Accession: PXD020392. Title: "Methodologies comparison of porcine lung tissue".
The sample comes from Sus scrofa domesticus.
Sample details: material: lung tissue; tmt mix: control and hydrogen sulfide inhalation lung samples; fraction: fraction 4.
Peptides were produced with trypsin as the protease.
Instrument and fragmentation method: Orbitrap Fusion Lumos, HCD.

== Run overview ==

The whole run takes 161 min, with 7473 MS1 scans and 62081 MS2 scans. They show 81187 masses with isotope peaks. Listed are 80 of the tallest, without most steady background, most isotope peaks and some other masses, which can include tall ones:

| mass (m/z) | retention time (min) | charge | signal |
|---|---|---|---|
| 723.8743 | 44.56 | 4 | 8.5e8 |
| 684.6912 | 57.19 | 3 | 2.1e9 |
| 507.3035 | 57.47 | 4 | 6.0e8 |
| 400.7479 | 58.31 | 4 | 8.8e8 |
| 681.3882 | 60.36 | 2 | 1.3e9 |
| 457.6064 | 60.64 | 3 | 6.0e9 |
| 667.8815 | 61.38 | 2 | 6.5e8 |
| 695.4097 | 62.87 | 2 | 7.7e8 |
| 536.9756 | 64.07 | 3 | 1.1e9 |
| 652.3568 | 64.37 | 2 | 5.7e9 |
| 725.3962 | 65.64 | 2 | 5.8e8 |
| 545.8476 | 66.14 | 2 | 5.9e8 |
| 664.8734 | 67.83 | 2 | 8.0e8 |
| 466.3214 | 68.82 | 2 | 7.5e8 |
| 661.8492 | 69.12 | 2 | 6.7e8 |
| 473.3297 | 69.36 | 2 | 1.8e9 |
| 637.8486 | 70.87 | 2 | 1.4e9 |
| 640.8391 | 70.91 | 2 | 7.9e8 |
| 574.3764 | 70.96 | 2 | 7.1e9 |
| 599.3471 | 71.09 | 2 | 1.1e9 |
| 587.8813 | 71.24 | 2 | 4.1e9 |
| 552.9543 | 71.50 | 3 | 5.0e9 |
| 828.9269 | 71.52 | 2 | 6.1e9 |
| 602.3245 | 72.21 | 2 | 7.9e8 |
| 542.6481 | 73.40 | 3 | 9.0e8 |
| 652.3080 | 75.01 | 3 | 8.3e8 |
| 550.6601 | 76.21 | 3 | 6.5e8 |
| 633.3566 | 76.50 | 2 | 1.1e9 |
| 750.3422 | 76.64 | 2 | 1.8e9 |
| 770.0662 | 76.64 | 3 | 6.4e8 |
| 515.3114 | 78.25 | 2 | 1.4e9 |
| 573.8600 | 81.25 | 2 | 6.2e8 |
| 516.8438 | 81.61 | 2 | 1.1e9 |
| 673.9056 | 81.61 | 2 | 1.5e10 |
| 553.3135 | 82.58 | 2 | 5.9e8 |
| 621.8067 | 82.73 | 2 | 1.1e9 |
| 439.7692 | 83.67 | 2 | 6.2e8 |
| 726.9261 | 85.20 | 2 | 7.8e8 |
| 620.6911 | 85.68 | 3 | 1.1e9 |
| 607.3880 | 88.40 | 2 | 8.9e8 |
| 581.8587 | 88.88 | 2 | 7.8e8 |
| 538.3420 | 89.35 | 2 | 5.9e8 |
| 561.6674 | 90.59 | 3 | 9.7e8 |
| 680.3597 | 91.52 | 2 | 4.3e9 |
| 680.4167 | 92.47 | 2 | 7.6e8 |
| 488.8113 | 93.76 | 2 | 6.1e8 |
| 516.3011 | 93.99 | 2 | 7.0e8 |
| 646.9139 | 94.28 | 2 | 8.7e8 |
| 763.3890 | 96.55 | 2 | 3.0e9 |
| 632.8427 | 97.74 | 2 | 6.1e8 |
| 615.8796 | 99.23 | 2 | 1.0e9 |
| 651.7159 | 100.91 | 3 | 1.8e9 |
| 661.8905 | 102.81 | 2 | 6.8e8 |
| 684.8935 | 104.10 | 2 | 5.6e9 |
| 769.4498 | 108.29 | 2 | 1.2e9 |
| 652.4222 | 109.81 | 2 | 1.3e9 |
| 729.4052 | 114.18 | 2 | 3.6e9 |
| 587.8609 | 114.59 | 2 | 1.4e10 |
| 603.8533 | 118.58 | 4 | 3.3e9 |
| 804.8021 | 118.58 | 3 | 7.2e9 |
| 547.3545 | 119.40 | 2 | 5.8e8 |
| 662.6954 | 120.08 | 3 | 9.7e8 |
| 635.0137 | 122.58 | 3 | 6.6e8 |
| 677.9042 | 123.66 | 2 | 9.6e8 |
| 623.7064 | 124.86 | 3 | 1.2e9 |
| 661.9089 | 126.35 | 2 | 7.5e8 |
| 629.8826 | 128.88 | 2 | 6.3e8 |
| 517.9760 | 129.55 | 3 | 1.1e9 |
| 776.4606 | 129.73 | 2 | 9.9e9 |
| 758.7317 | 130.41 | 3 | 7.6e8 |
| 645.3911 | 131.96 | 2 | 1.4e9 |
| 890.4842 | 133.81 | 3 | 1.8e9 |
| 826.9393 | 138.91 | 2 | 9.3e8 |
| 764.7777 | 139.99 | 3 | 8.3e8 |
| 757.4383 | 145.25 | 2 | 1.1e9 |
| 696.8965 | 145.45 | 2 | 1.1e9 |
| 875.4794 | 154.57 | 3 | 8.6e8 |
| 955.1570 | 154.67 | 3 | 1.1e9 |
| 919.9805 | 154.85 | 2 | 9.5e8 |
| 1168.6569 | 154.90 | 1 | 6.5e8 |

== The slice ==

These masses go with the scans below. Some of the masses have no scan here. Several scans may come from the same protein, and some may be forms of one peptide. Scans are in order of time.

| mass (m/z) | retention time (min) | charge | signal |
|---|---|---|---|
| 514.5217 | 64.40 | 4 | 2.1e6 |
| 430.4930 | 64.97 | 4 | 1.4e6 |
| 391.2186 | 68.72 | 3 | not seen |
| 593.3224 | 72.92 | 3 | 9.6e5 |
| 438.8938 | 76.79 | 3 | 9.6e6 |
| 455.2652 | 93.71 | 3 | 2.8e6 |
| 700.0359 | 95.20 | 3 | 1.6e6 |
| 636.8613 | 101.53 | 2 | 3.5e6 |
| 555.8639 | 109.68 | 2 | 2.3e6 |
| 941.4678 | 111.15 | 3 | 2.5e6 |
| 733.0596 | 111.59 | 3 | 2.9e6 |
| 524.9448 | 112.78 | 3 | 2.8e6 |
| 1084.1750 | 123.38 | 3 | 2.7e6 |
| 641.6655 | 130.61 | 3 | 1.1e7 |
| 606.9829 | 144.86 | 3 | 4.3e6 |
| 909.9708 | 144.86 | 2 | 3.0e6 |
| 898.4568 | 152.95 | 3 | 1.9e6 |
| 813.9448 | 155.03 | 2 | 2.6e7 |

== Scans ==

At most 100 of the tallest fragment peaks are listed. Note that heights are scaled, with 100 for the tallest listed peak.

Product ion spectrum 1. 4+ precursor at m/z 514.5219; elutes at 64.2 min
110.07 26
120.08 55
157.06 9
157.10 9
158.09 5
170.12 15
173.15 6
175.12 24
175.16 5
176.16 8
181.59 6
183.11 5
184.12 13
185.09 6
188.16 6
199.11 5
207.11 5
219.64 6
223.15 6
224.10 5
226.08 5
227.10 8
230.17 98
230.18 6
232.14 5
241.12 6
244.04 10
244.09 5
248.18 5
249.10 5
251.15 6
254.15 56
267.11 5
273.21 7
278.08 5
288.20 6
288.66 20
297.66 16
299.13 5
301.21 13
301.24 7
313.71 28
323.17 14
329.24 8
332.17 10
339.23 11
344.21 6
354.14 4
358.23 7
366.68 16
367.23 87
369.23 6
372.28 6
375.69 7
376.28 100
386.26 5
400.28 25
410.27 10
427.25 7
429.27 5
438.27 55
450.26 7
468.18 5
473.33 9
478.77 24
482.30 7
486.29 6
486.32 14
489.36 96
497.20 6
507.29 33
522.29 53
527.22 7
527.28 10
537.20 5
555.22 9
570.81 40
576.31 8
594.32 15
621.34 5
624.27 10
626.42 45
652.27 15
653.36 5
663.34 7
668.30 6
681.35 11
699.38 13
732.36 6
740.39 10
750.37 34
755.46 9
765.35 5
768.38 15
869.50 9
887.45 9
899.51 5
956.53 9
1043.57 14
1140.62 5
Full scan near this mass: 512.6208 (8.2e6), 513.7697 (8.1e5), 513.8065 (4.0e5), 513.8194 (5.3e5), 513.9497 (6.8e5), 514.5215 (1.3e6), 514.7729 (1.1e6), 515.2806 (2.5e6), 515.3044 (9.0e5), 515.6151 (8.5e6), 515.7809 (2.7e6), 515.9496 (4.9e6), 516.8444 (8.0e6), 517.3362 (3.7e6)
Best hit: (tmt)-HAS(-h2o)SSSFPSGGSEHLK(tmt)
Estimated confidence: moderate
Next best: (tmt)-HASS(-h2o)SSFPSGGSEHLK(tmt) [very weak]
Same sequence; the site is what is uncertain.
Peaks accounted for, assuming the first: 110.07 -> imm. H; 120.08 -> imm. F; 157.06 -> internal-S(-h2o)S; 157.10 -> internal-PS-CO; 184.12 -> b1²⁺; 185.09 -> internal-PS; 219.64 -> b2²⁺; 223.15 -> internal-HL-CO; 226.08 -> internal-S(-h2o)SS-H2O; 230.17 -> tag ion; 244.09 -> internal-S(-h2o)SS; 249.10 -> internal-EH-H2O; 251.15 -> internal-HL; 254.15 -> b3²⁺; 267.11 -> internal-EH; 288.66 -> b4-H2O²⁺; 297.66 -> b4²⁺; 299.13 -> internal-PSGG; 313.71 -> y3²⁺; 332.17 -> b5-H2O²⁺; 339.23 -> a1; 354.14 -> internal-SEH; 367.23 -> b1; 369.23 -> y4-H2O²⁺; 375.69 -> b6-H2O²⁺; 376.28 -> y1; 410.27 -> a2; 438.27 -> b2; 450.26 -> y6²⁺; 478.77 -> y7²⁺; 489.36 -> y2; 507.29 -> b3; 522.29 -> y8²⁺; 570.81 -> y9²⁺; 576.31 -> b4-H2O; 594.32 -> b4; 626.42 -> y3; 653.36 -> a5; 663.34 -> b5-H2O; 681.35 -> b5; 740.39 -> a6; 750.37 -> b6-H2O; 755.46 -> y4; 768.38 -> b6; 899.51 -> y6; 956.53 -> y7; 1043.57 -> y8; 1140.62 -> y9

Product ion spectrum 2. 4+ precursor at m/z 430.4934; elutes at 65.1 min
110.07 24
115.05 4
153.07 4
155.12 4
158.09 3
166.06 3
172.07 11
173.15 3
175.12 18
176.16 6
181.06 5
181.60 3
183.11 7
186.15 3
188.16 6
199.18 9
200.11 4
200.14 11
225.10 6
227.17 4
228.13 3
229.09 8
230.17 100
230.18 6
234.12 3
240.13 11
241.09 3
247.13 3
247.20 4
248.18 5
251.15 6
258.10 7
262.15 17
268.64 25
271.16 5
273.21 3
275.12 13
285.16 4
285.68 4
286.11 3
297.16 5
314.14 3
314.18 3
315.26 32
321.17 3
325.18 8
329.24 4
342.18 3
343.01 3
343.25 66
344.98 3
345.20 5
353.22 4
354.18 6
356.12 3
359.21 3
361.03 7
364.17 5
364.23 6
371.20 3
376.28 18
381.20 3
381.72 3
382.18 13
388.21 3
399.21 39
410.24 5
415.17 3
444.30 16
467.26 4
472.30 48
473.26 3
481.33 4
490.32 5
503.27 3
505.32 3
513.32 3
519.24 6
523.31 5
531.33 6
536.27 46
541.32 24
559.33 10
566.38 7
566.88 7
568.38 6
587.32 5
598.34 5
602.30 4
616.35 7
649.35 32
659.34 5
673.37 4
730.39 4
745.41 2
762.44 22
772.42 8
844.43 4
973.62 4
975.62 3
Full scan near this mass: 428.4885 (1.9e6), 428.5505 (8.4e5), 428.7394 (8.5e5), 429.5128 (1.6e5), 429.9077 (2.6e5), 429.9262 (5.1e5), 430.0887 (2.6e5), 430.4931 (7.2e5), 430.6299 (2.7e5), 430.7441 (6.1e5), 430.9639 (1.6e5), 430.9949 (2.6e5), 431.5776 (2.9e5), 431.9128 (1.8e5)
Best hit: (tmt)-IESGGGNILIHHSR
Estimated confidence: very strong
Next best: -
Peaks accounted for: 110.07 -> imm. H; 115.05 -> internal-GG; 158.09 -> y1-NH3; 172.07 -> internal-GN; 175.12 -> y1; 199.18 -> internal-IL-CO; 200.11 -> y3²⁺; 200.14 -> internal-NI-CO; 225.10 -> internal-HS; 227.17 -> internal-IL; 228.13 -> internal-NI; 229.09 -> internal-GGN; 230.17 -> tag ion; 247.13 -> internal-HH-CO; 251.15 -> internal-IH; 262.15 -> y2; 268.64 -> y4²⁺; 275.12 -> internal-HH; 285.16 -> internal-GNI; 286.11 -> internal-GGGN; 315.26 -> a1; 325.18 -> y5²⁺; 342.18 -> internal-GGNI; 343.25 -> b1; 364.23 -> internal-LIH; 381.20 -> y3-H2O; 381.72 -> y6²⁺; 382.18 -> y3-NH3; 388.21 -> internal-IHH; 399.21 -> y3; 444.30 -> a2; 472.30 -> b2; 519.24 -> y4-NH3; 531.33 -> a3; 536.27 -> y4; 541.32 -> b3-H2O; 559.33 -> b3; 598.34 -> b4-H2O; 616.35 -> b4; 649.35 -> y5; 673.37 -> b5; 730.39 -> b6; 745.41 -> y6-NH3; 762.44 -> y6; 844.43 -> b7

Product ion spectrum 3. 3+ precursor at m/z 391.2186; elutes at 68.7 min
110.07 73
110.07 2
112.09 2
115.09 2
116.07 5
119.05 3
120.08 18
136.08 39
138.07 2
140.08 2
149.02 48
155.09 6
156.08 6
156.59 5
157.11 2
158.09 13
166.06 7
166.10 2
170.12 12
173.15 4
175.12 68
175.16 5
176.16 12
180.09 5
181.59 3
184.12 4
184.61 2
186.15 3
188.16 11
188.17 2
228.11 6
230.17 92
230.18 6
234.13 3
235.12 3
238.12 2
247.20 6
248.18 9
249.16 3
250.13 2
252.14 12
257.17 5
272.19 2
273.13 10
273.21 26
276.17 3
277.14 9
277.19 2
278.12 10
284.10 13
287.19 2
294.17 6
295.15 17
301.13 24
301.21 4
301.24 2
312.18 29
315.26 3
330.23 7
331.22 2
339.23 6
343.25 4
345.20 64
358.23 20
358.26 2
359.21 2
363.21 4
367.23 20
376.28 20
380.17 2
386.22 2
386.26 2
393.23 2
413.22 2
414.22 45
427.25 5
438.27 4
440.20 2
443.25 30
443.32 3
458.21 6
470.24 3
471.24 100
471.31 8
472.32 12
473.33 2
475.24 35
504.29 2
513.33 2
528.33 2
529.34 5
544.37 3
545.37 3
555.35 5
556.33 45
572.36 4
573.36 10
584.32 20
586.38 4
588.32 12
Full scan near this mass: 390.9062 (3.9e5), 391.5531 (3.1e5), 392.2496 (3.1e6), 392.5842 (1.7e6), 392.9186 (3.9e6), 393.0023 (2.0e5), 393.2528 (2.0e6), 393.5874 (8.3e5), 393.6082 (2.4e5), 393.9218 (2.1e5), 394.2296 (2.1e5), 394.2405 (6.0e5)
Best hit: (tmt)-DS(-h2o)GLLYHR
Estimated confidence: strong
Next best: -
Peaks accounted for: 110.07 -> imm. H; 112.09 -> imm. R-NH3; 136.08 -> imm. Y; 156.59 -> y2²⁺; 157.11 -> y1-H2O; 158.09 -> y1-NH3; 175.12 -> y1; 230.17 -> tag ion; 238.12 -> y3²⁺; 273.13 -> internal-YH-CO; 294.17 -> y2-H2O; 295.15 -> y2-NH3; 301.13 -> internal-YH; 312.18 -> y2; 345.20 -> b1; 386.22 -> a2; 414.22 -> b2; 443.25 -> a3; 458.21 -> y3-NH3; 471.24 -> b3; 475.24 -> y3; 556.33 -> a4; 584.32 -> b4; 588.32 -> y4

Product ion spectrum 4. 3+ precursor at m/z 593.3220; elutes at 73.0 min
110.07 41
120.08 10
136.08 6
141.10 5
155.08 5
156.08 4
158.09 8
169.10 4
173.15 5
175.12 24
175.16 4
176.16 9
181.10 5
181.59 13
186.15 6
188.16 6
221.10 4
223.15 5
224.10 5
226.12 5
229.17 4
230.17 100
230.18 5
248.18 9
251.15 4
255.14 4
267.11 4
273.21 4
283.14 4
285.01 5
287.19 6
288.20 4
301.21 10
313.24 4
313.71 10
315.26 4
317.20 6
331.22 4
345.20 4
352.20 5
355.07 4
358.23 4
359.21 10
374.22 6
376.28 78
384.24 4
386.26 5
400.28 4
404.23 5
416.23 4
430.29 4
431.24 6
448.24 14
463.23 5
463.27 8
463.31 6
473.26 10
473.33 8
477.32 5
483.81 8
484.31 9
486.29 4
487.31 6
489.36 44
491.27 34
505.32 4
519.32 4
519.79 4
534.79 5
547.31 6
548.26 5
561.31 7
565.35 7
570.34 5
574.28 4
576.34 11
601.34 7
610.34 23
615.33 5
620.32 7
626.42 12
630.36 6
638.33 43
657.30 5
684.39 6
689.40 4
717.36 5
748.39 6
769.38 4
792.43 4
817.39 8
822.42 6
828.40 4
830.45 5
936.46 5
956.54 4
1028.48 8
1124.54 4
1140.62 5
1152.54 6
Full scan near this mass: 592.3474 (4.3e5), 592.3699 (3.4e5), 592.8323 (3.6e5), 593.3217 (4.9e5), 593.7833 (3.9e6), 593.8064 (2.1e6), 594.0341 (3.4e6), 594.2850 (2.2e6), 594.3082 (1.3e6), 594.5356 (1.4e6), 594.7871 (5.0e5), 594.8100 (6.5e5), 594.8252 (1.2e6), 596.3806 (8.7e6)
Best hit: (tmt)-SSSFPSGGSEHLK(tmt)
Estimated confidence: very strong
Next best: -
Peaks accounted for: 110.07 -> imm. H; 120.08 -> imm. F; 230.17 -> tag ion; 313.71 -> y3²⁺; 317.20 -> b1; 376.28 -> y1; 404.23 -> b2; 463.27 -> a3; 473.26 -> b3-H2O; 489.36 -> y2; 491.27 -> b3; 610.34 -> a4; 620.32 -> b4-H2O; 626.42 -> y3; 638.33 -> b4; 822.42 -> b6; 936.46 -> b8; 956.54 -> y7; 1124.54 -> a10; 1140.62 -> y9; 1152.54 -> b10

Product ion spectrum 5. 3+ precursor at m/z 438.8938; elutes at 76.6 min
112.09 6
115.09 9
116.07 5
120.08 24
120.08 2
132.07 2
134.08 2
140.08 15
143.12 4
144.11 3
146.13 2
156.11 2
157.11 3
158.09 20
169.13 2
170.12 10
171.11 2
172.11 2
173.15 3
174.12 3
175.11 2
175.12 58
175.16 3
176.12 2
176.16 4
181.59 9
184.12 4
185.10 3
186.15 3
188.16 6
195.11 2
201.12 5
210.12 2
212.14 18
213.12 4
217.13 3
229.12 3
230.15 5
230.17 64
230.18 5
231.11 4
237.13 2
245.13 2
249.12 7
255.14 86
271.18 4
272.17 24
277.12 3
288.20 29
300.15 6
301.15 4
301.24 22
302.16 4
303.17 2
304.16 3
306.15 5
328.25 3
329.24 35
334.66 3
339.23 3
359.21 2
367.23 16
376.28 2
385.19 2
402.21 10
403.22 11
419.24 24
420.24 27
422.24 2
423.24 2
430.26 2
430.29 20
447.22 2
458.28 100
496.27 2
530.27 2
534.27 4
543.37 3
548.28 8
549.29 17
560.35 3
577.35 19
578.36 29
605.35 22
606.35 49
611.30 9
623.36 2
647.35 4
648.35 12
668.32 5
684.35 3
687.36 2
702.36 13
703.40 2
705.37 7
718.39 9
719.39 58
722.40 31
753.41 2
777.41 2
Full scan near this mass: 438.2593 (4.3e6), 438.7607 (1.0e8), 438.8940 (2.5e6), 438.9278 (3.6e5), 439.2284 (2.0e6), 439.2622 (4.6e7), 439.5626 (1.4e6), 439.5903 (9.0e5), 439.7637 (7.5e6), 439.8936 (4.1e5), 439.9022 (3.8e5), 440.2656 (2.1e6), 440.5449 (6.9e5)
Best hit: (tmt)-HEDGLMDLR
Estimated confidence: strong
Next best: -
Peaks accounted for: 112.09 -> imm. R-NH3; 157.11 -> y1-H2O; 158.09 -> y1-NH3; 175.12 -> y1; 184.12 -> b1²⁺; 230.17 -> tag ion; 271.18 -> y2-NH3; 288.20 -> y2; 306.15 -> b3²⁺; 334.66 -> b4²⁺; 339.23 -> a1; 367.23 -> b1; 496.27 -> b2; 534.27 -> y4; 611.30 -> b3; 647.35 -> y5; 668.32 -> b4

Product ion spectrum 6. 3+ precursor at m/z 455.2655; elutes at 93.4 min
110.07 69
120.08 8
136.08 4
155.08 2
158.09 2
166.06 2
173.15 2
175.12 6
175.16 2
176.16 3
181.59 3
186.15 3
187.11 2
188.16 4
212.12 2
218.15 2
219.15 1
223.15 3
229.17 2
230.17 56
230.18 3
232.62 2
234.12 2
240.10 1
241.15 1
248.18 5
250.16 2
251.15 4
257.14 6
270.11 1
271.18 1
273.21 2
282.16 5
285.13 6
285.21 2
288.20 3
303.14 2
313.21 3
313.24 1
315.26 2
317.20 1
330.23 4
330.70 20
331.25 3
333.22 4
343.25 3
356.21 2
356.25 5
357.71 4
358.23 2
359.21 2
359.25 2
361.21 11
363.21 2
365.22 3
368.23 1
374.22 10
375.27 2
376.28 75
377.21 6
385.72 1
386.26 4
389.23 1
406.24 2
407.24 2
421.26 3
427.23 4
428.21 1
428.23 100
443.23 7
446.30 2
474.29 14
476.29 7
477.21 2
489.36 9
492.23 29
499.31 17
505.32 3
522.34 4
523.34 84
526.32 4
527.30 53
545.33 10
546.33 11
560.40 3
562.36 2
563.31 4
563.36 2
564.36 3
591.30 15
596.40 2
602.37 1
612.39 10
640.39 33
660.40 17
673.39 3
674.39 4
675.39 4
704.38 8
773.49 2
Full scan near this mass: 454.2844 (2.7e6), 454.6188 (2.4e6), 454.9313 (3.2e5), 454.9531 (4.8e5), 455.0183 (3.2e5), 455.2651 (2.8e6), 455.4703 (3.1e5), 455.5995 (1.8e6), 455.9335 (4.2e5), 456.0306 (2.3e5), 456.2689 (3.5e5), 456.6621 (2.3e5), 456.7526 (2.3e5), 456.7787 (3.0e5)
Best hit: (tmt)-M(ox)DVLHFK(tmt)
Estimated confidence: very strong
Next best: -
Peaks accounted for: 110.07 -> imm. H; 120.08 -> imm. F; 230.17 -> tag ion; 330.70 -> y3²⁺; 359.25 -> y1-NH3; 376.28 -> y1; 377.21 -> b1; 428.23 -> b2-CH4SO; 492.23 -> b2; 523.34 -> y2; 527.30 -> b3-CH4SO; 563.31 -> a3; 591.30 -> b3; 640.39 -> b4-CH4SO; 660.40 -> y3; 704.38 -> b4; 773.49 -> y4

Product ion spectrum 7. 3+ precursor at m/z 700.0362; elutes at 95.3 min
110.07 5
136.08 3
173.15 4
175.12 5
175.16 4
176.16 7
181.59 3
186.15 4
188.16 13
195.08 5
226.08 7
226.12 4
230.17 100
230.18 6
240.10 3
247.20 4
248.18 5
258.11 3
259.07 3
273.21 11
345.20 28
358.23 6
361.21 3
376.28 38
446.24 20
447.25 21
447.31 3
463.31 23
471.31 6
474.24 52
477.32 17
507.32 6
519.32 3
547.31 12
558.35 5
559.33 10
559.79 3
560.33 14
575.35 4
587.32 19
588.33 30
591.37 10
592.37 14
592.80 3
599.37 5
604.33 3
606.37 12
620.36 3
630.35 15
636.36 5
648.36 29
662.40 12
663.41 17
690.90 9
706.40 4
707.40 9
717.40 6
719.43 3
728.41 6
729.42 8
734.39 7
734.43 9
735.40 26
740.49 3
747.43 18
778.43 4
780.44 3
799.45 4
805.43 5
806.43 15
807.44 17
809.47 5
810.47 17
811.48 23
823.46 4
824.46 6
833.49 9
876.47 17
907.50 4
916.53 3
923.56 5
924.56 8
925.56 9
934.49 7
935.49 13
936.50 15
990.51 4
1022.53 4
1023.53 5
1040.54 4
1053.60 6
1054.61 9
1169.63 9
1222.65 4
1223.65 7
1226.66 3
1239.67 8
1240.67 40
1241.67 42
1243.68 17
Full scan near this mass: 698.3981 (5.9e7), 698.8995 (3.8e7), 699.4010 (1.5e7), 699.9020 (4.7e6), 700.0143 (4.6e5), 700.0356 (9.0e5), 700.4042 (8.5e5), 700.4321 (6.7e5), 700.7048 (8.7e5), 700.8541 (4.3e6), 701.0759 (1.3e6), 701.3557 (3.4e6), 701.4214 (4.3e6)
Best hit: (tmt)-MSVTVENQM(ox)VQETK(tmt)
Estimated confidence: very strong
Next best: -
Peaks accounted for: 230.17 -> tag ion; 361.21 -> b1; 376.28 -> y1; 477.32 -> y2; 519.32 -> a3; 547.31 -> b3; 606.37 -> y3; 620.36 -> a4; 630.35 -> b4-H2O; 648.36 -> b4; 717.40 -> y4-NH3; 719.43 -> a5; 729.42 -> b5-H2O; 734.43 -> y4; 747.43 -> b5; 833.49 -> y5; 876.47 -> b6; 916.53 -> y6-CH4SO; 990.51 -> b7

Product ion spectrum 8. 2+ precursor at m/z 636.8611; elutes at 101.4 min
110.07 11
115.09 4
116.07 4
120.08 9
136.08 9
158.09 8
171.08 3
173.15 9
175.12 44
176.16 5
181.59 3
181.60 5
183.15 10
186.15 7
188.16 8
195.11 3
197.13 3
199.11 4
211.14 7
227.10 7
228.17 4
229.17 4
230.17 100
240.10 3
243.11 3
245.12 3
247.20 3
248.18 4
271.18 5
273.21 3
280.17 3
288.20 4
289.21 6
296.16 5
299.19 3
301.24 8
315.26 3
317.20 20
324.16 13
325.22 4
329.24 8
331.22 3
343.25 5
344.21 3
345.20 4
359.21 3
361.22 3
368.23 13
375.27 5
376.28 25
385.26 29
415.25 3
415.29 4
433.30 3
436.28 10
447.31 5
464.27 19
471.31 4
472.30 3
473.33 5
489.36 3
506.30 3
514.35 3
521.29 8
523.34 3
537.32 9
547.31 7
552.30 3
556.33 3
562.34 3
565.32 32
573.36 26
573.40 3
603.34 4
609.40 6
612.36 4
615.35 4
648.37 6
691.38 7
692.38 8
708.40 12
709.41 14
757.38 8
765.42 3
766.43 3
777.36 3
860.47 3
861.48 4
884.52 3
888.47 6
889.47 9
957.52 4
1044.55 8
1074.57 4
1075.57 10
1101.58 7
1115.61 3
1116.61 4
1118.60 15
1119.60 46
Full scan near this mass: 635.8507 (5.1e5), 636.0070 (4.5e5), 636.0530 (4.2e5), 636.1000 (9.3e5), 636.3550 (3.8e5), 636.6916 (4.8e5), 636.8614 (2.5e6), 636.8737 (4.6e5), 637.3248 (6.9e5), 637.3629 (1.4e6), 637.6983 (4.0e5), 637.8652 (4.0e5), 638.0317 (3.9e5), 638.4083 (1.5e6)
Best hit: (tmt)-SFTPPEPLR
Estimated confidence: very strong
Next best: -
Peaks accounted for: 120.08 -> imm. F; 158.09 -> y1-NH3; 175.12 -> y1; 230.17 -> tag ion; 271.18 -> y2-NH3; 288.20 -> y2; 289.21 -> a1; 296.16 -> internal-TPP; 317.20 -> b1; 324.16 -> internal-PPE; 368.23 -> y3-NH3; 385.26 -> y3; 436.28 -> a2; 464.27 -> b2; 537.32 -> a3; 547.31 -> b3-H2O; 565.32 -> b3; 691.38 -> y6-NH3; 708.40 -> y6; 860.47 -> a6; 888.47 -> b6

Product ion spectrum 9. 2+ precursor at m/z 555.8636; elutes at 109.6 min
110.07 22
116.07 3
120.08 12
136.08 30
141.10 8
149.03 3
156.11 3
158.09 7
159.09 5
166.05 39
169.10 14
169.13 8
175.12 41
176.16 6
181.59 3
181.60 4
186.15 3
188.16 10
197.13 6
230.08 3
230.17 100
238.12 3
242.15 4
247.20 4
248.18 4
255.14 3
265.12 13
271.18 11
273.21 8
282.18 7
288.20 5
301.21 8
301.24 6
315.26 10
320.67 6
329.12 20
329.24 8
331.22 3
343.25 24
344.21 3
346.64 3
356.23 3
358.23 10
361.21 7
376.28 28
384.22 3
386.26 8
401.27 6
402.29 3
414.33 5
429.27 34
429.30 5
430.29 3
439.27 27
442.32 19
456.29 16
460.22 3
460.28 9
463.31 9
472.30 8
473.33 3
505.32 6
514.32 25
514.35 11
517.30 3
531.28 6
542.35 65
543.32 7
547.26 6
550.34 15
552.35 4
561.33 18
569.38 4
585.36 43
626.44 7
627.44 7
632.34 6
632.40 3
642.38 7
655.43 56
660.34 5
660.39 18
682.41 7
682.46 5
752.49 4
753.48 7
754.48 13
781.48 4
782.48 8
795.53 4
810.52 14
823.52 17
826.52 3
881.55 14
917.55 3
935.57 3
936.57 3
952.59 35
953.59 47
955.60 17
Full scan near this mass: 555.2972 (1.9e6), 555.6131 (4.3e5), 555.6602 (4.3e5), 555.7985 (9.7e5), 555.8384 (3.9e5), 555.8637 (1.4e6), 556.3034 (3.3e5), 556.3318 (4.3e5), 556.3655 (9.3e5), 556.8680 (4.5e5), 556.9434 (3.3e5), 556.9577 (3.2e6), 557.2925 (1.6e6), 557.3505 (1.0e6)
Best hit: (tmt)-AGALLPAIR
Estimated confidence: very strong
Next best: -
Peaks accounted for: 158.09 -> y1-NH3; 175.12 -> y1; 230.17 -> tag ion; 242.15 -> internal-GAL; 271.18 -> y2-NH3; 273.21 -> a1; 282.18 -> internal-LPA; 288.20 -> y2; 301.21 -> b1; 358.23 -> b2; 401.27 -> a3; 429.27 -> b3; 439.27 -> y4-NH3; 456.29 -> y4; 514.35 -> a4; 542.35 -> b4; 552.35 -> y5-NH3; 569.38 -> y5; 627.44 -> a5; 655.43 -> b5; 682.46 -> y6; 752.49 -> b6; 795.53 -> a7; 810.52 -> y8; 823.52 -> b7

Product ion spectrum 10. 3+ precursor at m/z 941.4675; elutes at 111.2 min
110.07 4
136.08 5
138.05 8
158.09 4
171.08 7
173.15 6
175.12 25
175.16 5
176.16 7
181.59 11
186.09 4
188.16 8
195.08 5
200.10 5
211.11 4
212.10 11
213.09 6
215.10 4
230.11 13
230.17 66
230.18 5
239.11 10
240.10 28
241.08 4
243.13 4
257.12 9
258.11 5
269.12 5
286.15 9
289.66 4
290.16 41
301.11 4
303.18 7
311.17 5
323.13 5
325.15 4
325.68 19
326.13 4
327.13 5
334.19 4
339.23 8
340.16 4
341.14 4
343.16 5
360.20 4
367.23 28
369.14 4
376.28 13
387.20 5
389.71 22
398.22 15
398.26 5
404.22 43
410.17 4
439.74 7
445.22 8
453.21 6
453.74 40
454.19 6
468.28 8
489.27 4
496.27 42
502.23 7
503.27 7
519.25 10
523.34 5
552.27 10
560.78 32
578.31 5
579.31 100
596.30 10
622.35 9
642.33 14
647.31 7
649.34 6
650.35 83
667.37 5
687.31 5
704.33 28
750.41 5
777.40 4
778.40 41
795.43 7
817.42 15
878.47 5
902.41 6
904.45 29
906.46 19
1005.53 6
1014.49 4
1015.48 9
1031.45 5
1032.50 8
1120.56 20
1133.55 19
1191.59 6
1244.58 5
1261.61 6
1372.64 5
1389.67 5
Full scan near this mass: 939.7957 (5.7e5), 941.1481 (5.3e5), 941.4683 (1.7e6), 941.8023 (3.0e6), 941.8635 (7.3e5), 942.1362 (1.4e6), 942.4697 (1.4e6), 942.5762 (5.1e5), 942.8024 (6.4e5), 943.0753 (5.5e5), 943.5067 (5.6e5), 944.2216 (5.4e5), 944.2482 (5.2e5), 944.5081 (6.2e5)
Best hit: (tmt)-HET(-h2o)AQQVDALEQQTQSLGQDTQR
Estimated confidence: strong
Next best: -
Peaks accounted for: 110.07 -> imm. H; 158.09 -> y1-NH3; 175.12 -> y1; 186.09 -> internal-GQ; 195.08 -> internal-ET(-h2o)-H2O; 200.10 -> internal-AQ; 212.10 -> internal-QT-H2O; 213.09 -> internal-ET(-h2o); 215.10 -> internal-VD; 230.11 -> internal-QT; 230.17 -> tag ion; 240.10 -> internal-EQ-H2O; 243.13 -> internal-LE; 257.12 -> internal-QQ; 258.11 -> internal-EQ; 286.15 -> y2-NH3; 290.16 -> b3²⁺; 301.11 -> internal-GQD; 303.18 -> y2; 325.68 -> b4²⁺; 339.23 -> a1; 343.16 -> internal-QVD; 367.23 -> b1; 387.20 -> y3-NH3; 389.71 -> b5²⁺; 404.22 -> y3; 445.22 -> b6-NH3²⁺; 453.74 -> b6²⁺; 468.28 -> a2; 496.27 -> b2; 502.23 -> y4-NH3; 503.27 -> b7²⁺; 519.25 -> y4; 552.27 -> b8-NH3²⁺; 560.78 -> b8²⁺; 579.31 -> b3; 596.30 -> b9²⁺; 622.35 -> a4; 647.31 -> y5; 650.35 -> b4; 687.31 -> y6-NH3; 704.33 -> y6; 750.41 -> a5; 778.40 -> b5; 817.42 -> y7; 878.47 -> a6; 904.45 -> y8; 906.46 -> b6; 1005.53 -> b7; 1014.49 -> y9-H2O; 1015.48 -> y9-NH3; 1032.50 -> y9; 1120.56 -> b8; 1133.55 -> y10; 1191.59 -> b9; 1244.58 -> y11-NH3; 1261.61 -> y11; 1372.64 -> y12-NH3; 1389.67 -> y12

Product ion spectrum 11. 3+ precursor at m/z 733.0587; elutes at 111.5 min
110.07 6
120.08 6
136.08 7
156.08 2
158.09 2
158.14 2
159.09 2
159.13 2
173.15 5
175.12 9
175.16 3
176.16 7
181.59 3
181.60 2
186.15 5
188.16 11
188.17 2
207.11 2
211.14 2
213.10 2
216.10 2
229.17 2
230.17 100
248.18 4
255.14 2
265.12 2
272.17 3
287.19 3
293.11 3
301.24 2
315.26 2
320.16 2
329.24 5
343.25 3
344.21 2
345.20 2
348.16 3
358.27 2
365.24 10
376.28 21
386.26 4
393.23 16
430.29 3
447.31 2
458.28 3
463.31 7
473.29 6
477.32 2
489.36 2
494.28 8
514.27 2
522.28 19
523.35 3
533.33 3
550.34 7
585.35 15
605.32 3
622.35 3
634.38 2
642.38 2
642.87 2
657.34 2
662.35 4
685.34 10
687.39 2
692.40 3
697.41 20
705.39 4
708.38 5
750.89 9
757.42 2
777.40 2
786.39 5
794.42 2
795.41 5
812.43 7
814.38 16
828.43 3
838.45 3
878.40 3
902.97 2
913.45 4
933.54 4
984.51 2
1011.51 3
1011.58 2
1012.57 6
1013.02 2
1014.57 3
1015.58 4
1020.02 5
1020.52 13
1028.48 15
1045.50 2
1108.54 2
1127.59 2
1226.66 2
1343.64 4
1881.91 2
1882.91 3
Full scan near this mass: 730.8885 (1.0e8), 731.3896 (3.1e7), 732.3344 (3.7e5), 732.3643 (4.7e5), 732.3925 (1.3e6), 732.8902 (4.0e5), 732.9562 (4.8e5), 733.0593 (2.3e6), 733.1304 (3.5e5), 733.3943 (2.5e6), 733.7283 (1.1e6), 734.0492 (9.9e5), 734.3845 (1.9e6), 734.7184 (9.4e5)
Best hit: (tmt)-YEYEVDK(tmt)DFSSK(tmt)
Estimated confidence: very strong
Next best: -
Peaks accounted for: 120.08 -> imm. F; 136.08 -> imm. Y; 230.17 -> tag ion; 358.27 -> y1-H2O; 365.24 -> a1; 376.28 -> y1; 393.23 -> b1; 463.31 -> y2; 494.28 -> a2; 522.28 -> b2; 550.34 -> y3; 585.35 -> y6²⁺; 642.87 -> y7²⁺; 657.34 -> a3; 685.34 -> b3; 687.39 -> internal-VDK(tmt)D; 692.40 -> y8²⁺; 697.41 -> y4; 750.89 -> b8²⁺; 786.39 -> a4; 794.42 -> y5-H2O; 795.41 -> y5-NH3; 812.43 -> y5; 814.38 -> b4; 838.45 -> y10²⁺; 902.97 -> y11²⁺; 913.45 -> b5; 1028.48 -> b6

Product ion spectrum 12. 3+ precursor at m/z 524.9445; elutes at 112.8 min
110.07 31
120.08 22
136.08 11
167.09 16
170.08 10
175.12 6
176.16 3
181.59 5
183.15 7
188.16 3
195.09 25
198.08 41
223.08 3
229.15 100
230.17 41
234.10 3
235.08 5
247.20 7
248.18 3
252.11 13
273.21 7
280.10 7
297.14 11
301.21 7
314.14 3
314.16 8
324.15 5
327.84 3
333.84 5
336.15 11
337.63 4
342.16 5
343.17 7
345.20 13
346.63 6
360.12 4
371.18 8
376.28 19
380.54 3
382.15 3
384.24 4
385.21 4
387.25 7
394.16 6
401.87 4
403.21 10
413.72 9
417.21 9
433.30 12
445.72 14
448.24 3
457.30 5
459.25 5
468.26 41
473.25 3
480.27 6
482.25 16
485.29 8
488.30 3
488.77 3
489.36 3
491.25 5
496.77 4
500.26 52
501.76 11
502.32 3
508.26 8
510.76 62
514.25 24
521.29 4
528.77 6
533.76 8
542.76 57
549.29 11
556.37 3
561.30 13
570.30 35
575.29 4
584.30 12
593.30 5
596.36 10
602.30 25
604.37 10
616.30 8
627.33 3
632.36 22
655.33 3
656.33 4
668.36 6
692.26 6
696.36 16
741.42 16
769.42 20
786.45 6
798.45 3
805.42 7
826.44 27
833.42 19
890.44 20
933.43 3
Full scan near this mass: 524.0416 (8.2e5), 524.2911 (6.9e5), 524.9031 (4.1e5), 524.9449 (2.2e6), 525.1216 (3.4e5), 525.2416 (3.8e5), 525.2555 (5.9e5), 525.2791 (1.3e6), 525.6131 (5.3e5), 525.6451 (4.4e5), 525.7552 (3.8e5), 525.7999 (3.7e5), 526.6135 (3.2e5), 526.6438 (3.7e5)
Best hit: (tmt)-AM(ox)TFHGHGFLPL
Estimated confidence: very strong
Next best: -
Peaks accounted for: 110.07 -> imm. H; 120.08 -> imm. F; 229.15 -> y2; 230.17 -> tag ion; 252.11 -> internal-GHG; 273.21 -> a1; 301.21 -> b1; 342.16 -> internal-FHG; 384.24 -> b2-CH4SO; 417.21 -> b5²⁺; 445.72 -> b6²⁺; 448.24 -> b2; 485.29 -> b3-CH4SO; 514.25 -> b7²⁺; 521.29 -> a3; 533.76 -> b8-H2O²⁺; 542.76 -> b8²⁺; 549.29 -> b3; 616.30 -> b9²⁺; 632.36 -> b4-CH4SO; 668.36 -> a4; 696.36 -> b4; 769.42 -> b5-CH4SO; 805.42 -> a5; 826.44 -> b6-CH4SO; 833.42 -> b5; 890.44 -> b6

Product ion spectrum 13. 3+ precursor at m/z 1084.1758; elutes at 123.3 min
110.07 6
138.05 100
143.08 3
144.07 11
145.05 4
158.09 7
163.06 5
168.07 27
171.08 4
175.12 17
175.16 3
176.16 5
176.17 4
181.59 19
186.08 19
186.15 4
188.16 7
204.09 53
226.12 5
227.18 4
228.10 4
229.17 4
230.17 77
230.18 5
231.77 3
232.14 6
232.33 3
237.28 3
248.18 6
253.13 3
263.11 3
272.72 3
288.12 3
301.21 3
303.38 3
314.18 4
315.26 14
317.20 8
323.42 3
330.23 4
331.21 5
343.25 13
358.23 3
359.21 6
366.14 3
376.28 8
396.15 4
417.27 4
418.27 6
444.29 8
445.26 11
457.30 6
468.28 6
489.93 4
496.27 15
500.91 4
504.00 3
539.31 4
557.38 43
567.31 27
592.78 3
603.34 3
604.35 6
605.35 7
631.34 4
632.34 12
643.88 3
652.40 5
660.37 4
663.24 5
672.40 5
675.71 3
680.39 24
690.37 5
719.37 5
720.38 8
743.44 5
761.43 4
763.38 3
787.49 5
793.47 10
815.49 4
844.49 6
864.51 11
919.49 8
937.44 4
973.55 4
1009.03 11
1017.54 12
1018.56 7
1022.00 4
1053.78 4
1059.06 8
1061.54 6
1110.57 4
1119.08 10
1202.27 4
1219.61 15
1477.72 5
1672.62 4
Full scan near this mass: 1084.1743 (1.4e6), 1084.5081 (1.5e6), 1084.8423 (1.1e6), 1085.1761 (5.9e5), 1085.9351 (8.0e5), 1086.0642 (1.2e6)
Best hit: (tmt)-LN(HexNAc2Hex5)TTGVSAGC(cam)TADLLVGR
Estimated confidence: strong
Next best: -
Peaks accounted for: 138.05 -> HexNAc fragment oxonium; 144.07 -> HexNAc fragment oxonium; 158.09 -> y1-NH3; 168.07 -> HexNAc-2H2O oxonium; 175.12 -> y1; 186.08 -> HexNAc-H2O oxonium; 204.09 -> HexNAc oxonium; 227.18 -> internal-LL; 230.17 -> tag ion; 232.14 -> y2; 288.12 -> internal-TAD; 314.18 -> y3-NH3; 315.26 -> a1; 331.21 -> y3; 343.25 -> b1; 366.14 -> HexHexNAc oxonium; 444.29 -> y4; 457.30 -> b2; 557.38 -> y5; 672.40 -> y6; 743.44 -> y7; 787.49 -> a6; 815.49 -> b6; 844.49 -> y8; 973.55 -> b8; 1017.54 -> Y0²⁺; 1061.54 -> y10; 1119.08 -> Y1²⁺; 1219.61 -> y12; 1477.72 -> b13

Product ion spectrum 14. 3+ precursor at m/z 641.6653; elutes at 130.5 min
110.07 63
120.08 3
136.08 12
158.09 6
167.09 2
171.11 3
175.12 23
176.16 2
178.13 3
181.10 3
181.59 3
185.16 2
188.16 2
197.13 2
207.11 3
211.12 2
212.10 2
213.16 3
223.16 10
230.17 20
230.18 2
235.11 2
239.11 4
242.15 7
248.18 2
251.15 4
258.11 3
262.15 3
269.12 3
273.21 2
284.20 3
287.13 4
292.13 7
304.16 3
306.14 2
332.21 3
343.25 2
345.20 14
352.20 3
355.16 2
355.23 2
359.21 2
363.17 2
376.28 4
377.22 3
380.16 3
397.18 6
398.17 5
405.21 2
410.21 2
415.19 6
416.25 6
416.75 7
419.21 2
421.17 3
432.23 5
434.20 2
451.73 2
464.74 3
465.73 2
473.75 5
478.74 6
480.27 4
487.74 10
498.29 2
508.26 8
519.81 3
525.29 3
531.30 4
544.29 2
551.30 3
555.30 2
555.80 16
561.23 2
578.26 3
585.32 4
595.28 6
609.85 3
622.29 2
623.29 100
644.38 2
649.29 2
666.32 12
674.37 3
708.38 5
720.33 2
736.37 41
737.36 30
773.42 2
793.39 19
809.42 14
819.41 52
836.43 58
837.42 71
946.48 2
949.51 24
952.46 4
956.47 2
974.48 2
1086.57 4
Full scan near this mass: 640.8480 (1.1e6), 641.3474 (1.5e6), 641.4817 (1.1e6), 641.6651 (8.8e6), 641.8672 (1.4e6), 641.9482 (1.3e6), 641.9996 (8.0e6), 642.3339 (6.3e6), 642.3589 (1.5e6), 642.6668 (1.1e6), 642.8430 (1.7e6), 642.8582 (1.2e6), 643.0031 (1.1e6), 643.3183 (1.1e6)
Best hit: (tmt)-DYDLTHIVAAYQER
Estimated confidence: very strong
Next best: -
Peaks accounted for: 110.07 -> imm. H; 136.08 -> imm. Y; 158.09 -> y1-NH3; 171.11 -> internal-VA; 175.12 -> y1; 185.16 -> internal-IV-CO; 207.11 -> internal-AY-CO; 211.12 -> internal-TH-CO; 213.16 -> internal-IV; 223.16 -> internal-HI-CO; 230.17 -> tag ion; 235.11 -> internal-AY; 239.11 -> internal-TH; 242.15 -> internal-VAA; 251.15 -> internal-HI; 258.11 -> internal-QE; 284.20 -> internal-IVA; 287.13 -> y2-NH3; 292.13 -> internal-YQ; 304.16 -> y2; 306.14 -> internal-AAY; 345.20 -> b1; 352.20 -> internal-LTH; 355.23 -> internal-IVAA; 363.17 -> internal-AYQ; 405.21 -> internal-VAAY; 410.21 -> y7-NH3²⁺; 415.19 -> y3-NH3; 421.17 -> internal-YQE; 434.20 -> internal-AAYQ; 478.74 -> b6-H2O²⁺; 480.27 -> a2; 487.74 -> b6²⁺; 508.26 -> b2; 544.29 -> b7²⁺; 578.26 -> y4-NH3; 595.28 -> y4; 623.29 -> b3; 649.29 -> y5-NH3; 666.32 -> y5; 708.38 -> a4; 720.33 -> y6-NH3; 736.37 -> b4; 737.36 -> y6; 809.42 -> a5; 819.41 -> b5-H2O; 836.43 -> y7; 837.42 -> b5; 946.48 -> a6; 949.51 -> y8; 956.47 -> b6-H2O; 974.48 -> b6; 1086.57 -> y9

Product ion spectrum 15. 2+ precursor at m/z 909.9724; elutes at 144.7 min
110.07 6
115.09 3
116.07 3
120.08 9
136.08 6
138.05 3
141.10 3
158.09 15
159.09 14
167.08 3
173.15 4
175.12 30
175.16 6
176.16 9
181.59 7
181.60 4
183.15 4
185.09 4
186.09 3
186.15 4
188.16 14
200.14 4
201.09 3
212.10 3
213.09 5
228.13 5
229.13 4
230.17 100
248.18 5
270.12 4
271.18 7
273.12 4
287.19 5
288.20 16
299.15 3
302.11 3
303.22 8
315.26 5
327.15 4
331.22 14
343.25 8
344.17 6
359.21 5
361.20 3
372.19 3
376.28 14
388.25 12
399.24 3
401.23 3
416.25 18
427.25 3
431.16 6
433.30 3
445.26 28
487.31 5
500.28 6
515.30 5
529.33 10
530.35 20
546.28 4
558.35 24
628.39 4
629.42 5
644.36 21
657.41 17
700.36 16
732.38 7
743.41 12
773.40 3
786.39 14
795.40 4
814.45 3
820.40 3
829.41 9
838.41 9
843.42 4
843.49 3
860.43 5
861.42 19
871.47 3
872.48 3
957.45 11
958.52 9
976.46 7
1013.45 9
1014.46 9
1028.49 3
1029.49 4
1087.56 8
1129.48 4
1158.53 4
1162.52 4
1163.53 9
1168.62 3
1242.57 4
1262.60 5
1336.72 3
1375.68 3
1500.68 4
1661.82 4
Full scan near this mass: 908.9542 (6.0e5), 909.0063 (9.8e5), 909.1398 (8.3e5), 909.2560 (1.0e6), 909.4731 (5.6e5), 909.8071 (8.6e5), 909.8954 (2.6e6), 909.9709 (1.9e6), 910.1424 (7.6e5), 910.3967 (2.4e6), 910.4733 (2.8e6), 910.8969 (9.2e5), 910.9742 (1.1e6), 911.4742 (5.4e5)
Best hit: (tmt)-TNLVWDEVSGQWR
Estimated confidence: very strong
Next best: -
Peaks accounted for: 158.09 -> y1-NH3; 159.09 -> imm. W; 175.12 -> y1; 230.17 -> tag ion; 273.12 -> internal-SGQ; 303.22 -> a1; 331.22 -> b1; 344.17 -> y2-NH3; 361.20 -> y2; 372.19 -> internal-VSGQ; 427.25 -> b2-H2O; 431.16 -> internal-WDE; 445.26 -> b2; 530.35 -> a3; 546.28 -> y4; 558.35 -> b3; 629.42 -> a4; 657.41 -> b4; 732.38 -> y6; 843.49 -> b5; 861.42 -> y7; 958.52 -> b6; 1087.56 -> b7; 1162.52 -> y9; 1168.62 -> b8-H2O
Likely co-fragmented peptide: (tmt)-EGVIDAGTFQGSPAPPLPSVMSPSR/3 at m/z 909.47, with 515.30 -> b3; 628.39 -> b4; 743.41 -> b5; 814.45 -> b6; 860.43 -> y8; 871.47 -> b7

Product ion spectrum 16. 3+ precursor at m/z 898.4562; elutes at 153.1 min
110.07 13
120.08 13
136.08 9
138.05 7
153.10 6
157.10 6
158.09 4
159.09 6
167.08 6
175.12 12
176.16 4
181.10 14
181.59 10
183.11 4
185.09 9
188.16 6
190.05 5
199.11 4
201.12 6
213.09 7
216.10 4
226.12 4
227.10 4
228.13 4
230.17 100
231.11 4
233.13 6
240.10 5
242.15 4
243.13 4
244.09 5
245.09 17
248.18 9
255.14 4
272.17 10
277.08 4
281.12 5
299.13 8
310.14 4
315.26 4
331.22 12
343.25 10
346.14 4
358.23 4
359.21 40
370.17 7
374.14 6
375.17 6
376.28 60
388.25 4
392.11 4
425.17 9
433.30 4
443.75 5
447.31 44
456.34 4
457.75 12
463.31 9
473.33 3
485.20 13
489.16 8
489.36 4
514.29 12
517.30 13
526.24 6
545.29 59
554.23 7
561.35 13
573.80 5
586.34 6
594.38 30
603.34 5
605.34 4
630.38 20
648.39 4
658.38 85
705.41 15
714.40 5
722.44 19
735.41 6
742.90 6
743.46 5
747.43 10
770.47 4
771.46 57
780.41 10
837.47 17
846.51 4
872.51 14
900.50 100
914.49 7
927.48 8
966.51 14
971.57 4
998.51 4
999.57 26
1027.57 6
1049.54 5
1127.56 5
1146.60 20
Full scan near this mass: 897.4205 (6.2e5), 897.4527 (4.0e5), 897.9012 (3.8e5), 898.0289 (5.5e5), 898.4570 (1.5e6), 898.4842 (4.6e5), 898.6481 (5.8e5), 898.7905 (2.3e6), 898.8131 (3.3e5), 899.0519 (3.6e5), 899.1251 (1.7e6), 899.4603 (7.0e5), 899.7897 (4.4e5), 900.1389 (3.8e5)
Best hit: (tmt)-EWLIEVPSNADPM(ox)EDQFAK(tmt)
Estimated confidence: very strong
Next best: -
Peaks accounted for: 120.08 -> imm. F; 157.10 -> internal-PS-CO; 159.09 -> imm. W; 167.08 -> internal-PS-H2O; 185.09 -> internal-PS; 213.09 -> internal-DP; 216.10 -> internal-DQ-CO; 230.17 -> tag ion; 243.13 -> internal-IE; 244.09 -> internal-DQ; 245.09 -> internal-PM(ox); 277.08 -> internal-M(ox)E; 281.12 -> internal-PSN-H2O; 299.13 -> internal-PSN; 331.22 -> a1; 359.21 -> b1; 370.17 -> internal-PSNA; 374.14 -> internal-PM(ox)E; 376.28 -> y1; 392.11 -> internal-M(ox)ED; 447.31 -> y2; 485.20 -> internal-PSNAD; 489.16 -> internal-DPM(ox)E; 517.30 -> a2; 545.29 -> b2; 594.38 -> y3; 630.38 -> a3; 658.38 -> b3; 705.41 -> y4-NH3; 722.44 -> y4; 743.46 -> a4; 771.46 -> b4; 837.47 -> y5; 872.51 -> a5; 900.50 -> b5; 966.51 -> y6; 971.57 -> a6; 999.57 -> b6; 1049.54 -> y7-CH4SO; 1146.60 -> y8-CH4SO
Likely co-fragmented peptide: (tmt)-RQEEAALISQEFSEVWGQK(tmt)/3 at m/z 898.48, with 561.35 -> y3; 747.43 -> y4; 846.51 -> y5; 914.49 -> b6; 1027.57 -> b7

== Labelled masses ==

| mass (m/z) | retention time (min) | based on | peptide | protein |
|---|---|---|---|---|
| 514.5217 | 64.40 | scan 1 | (tmt)-HAS(-h2o)SSSFPSGGSEHLK(tmt) (site uncertain) | Glutaredoxin 3 (A0A8D1IYL5) |
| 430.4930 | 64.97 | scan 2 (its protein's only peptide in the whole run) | (tmt)-IESGGGNILIHHSR | MON2 (rests on one peptide) |
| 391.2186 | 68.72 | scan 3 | (tmt)-DS(-h2o)GLLYHR | Laminin subunit alpha-5 (A0A480MW82) |
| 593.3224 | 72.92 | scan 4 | (tmt)-SSSFPSGGSEHLK(tmt) | Glutaredoxin 3 (A0A8D1IYL5) |
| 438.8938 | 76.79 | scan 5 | (tmt)-HEDGLMDLR | Laminin subunit alpha-5 (A0A480MW82) |
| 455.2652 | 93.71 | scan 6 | (tmt)-M(ox)DVLHFK(tmt) | Transmembrane protein 231 (A0A4X1SVI8) |
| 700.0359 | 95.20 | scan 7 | (tmt)-MSVTVENQM(ox)VQETK(tmt) | Laminin subunit alpha-5 (A0A480MW82) |
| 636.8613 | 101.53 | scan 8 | (tmt)-SFTPPEPLR | Laminin subunit alpha-5 (A0A480MW82) |
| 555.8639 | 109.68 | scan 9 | (tmt)-AGALLPAIR | Laminin subunit alpha-5 (A0A480MW82) |
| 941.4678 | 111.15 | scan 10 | (tmt)-HET(-h2o)AQQVDALEQQTQSLGQDTQR | Laminin subunit alpha-5 (A0A480MW82) |
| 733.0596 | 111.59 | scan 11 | (tmt)-YEYEVDK(tmt)DFSSK(tmt) | ERGIC2 |
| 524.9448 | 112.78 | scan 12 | (tmt)-AM(ox)TFHGHGFLPL | Laminin subunit alpha-5 (A0A480MW82) |
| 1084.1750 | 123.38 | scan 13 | (tmt)-LN(HexNAc2Hex5)TTGVSAGC(cam)TADLLVGR | Laminin subunit alpha-5 (A0A480MW82) |
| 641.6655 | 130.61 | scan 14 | (tmt)-DYDLTHIVAAYQER | Transmembrane protein 231 (A0A4X1SVI8) |
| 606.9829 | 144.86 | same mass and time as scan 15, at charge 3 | (tmt)-TNLVWDEVSGQWR | RRS1 |
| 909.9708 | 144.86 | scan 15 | (tmt)-TNLVWDEVSGQWR | RRS1 |
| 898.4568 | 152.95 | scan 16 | (tmt)-EWLIEVPSNADPM(ox)EDQFAK(tmt) | RRS1 |
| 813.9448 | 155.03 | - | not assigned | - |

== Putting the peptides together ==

- Scans 1 and 4: 2 peptides of Glutaredoxin 3 (A0A8D1IYL5). These scans cover residues 114-129 of its 468 residues.
- Scans 3, 5, 7, 8, 9, 10, 12 and 13: 8 peptides of Laminin subunit alpha-5 (A0A480MW82). These scans cover residues 2176-2184, 2222-2244, 2372-2380, 2837-2850, 2879-2887, 3101-3130 and 3154-3161 of its 3695 residues.
- Scans 6 and 14: 2 peptides of Transmembrane protein 231 (A0A4X1SVI8). These scans cover residues 150-156 and 242-255 of its 329 residues.
- Scans 15 and 16: 2 peptides of Ribosome biogenesis regulatory protein (RRS1, A0A8D1H3D5). These scans cover residues 129-141 and 155-173 of its 365 residues.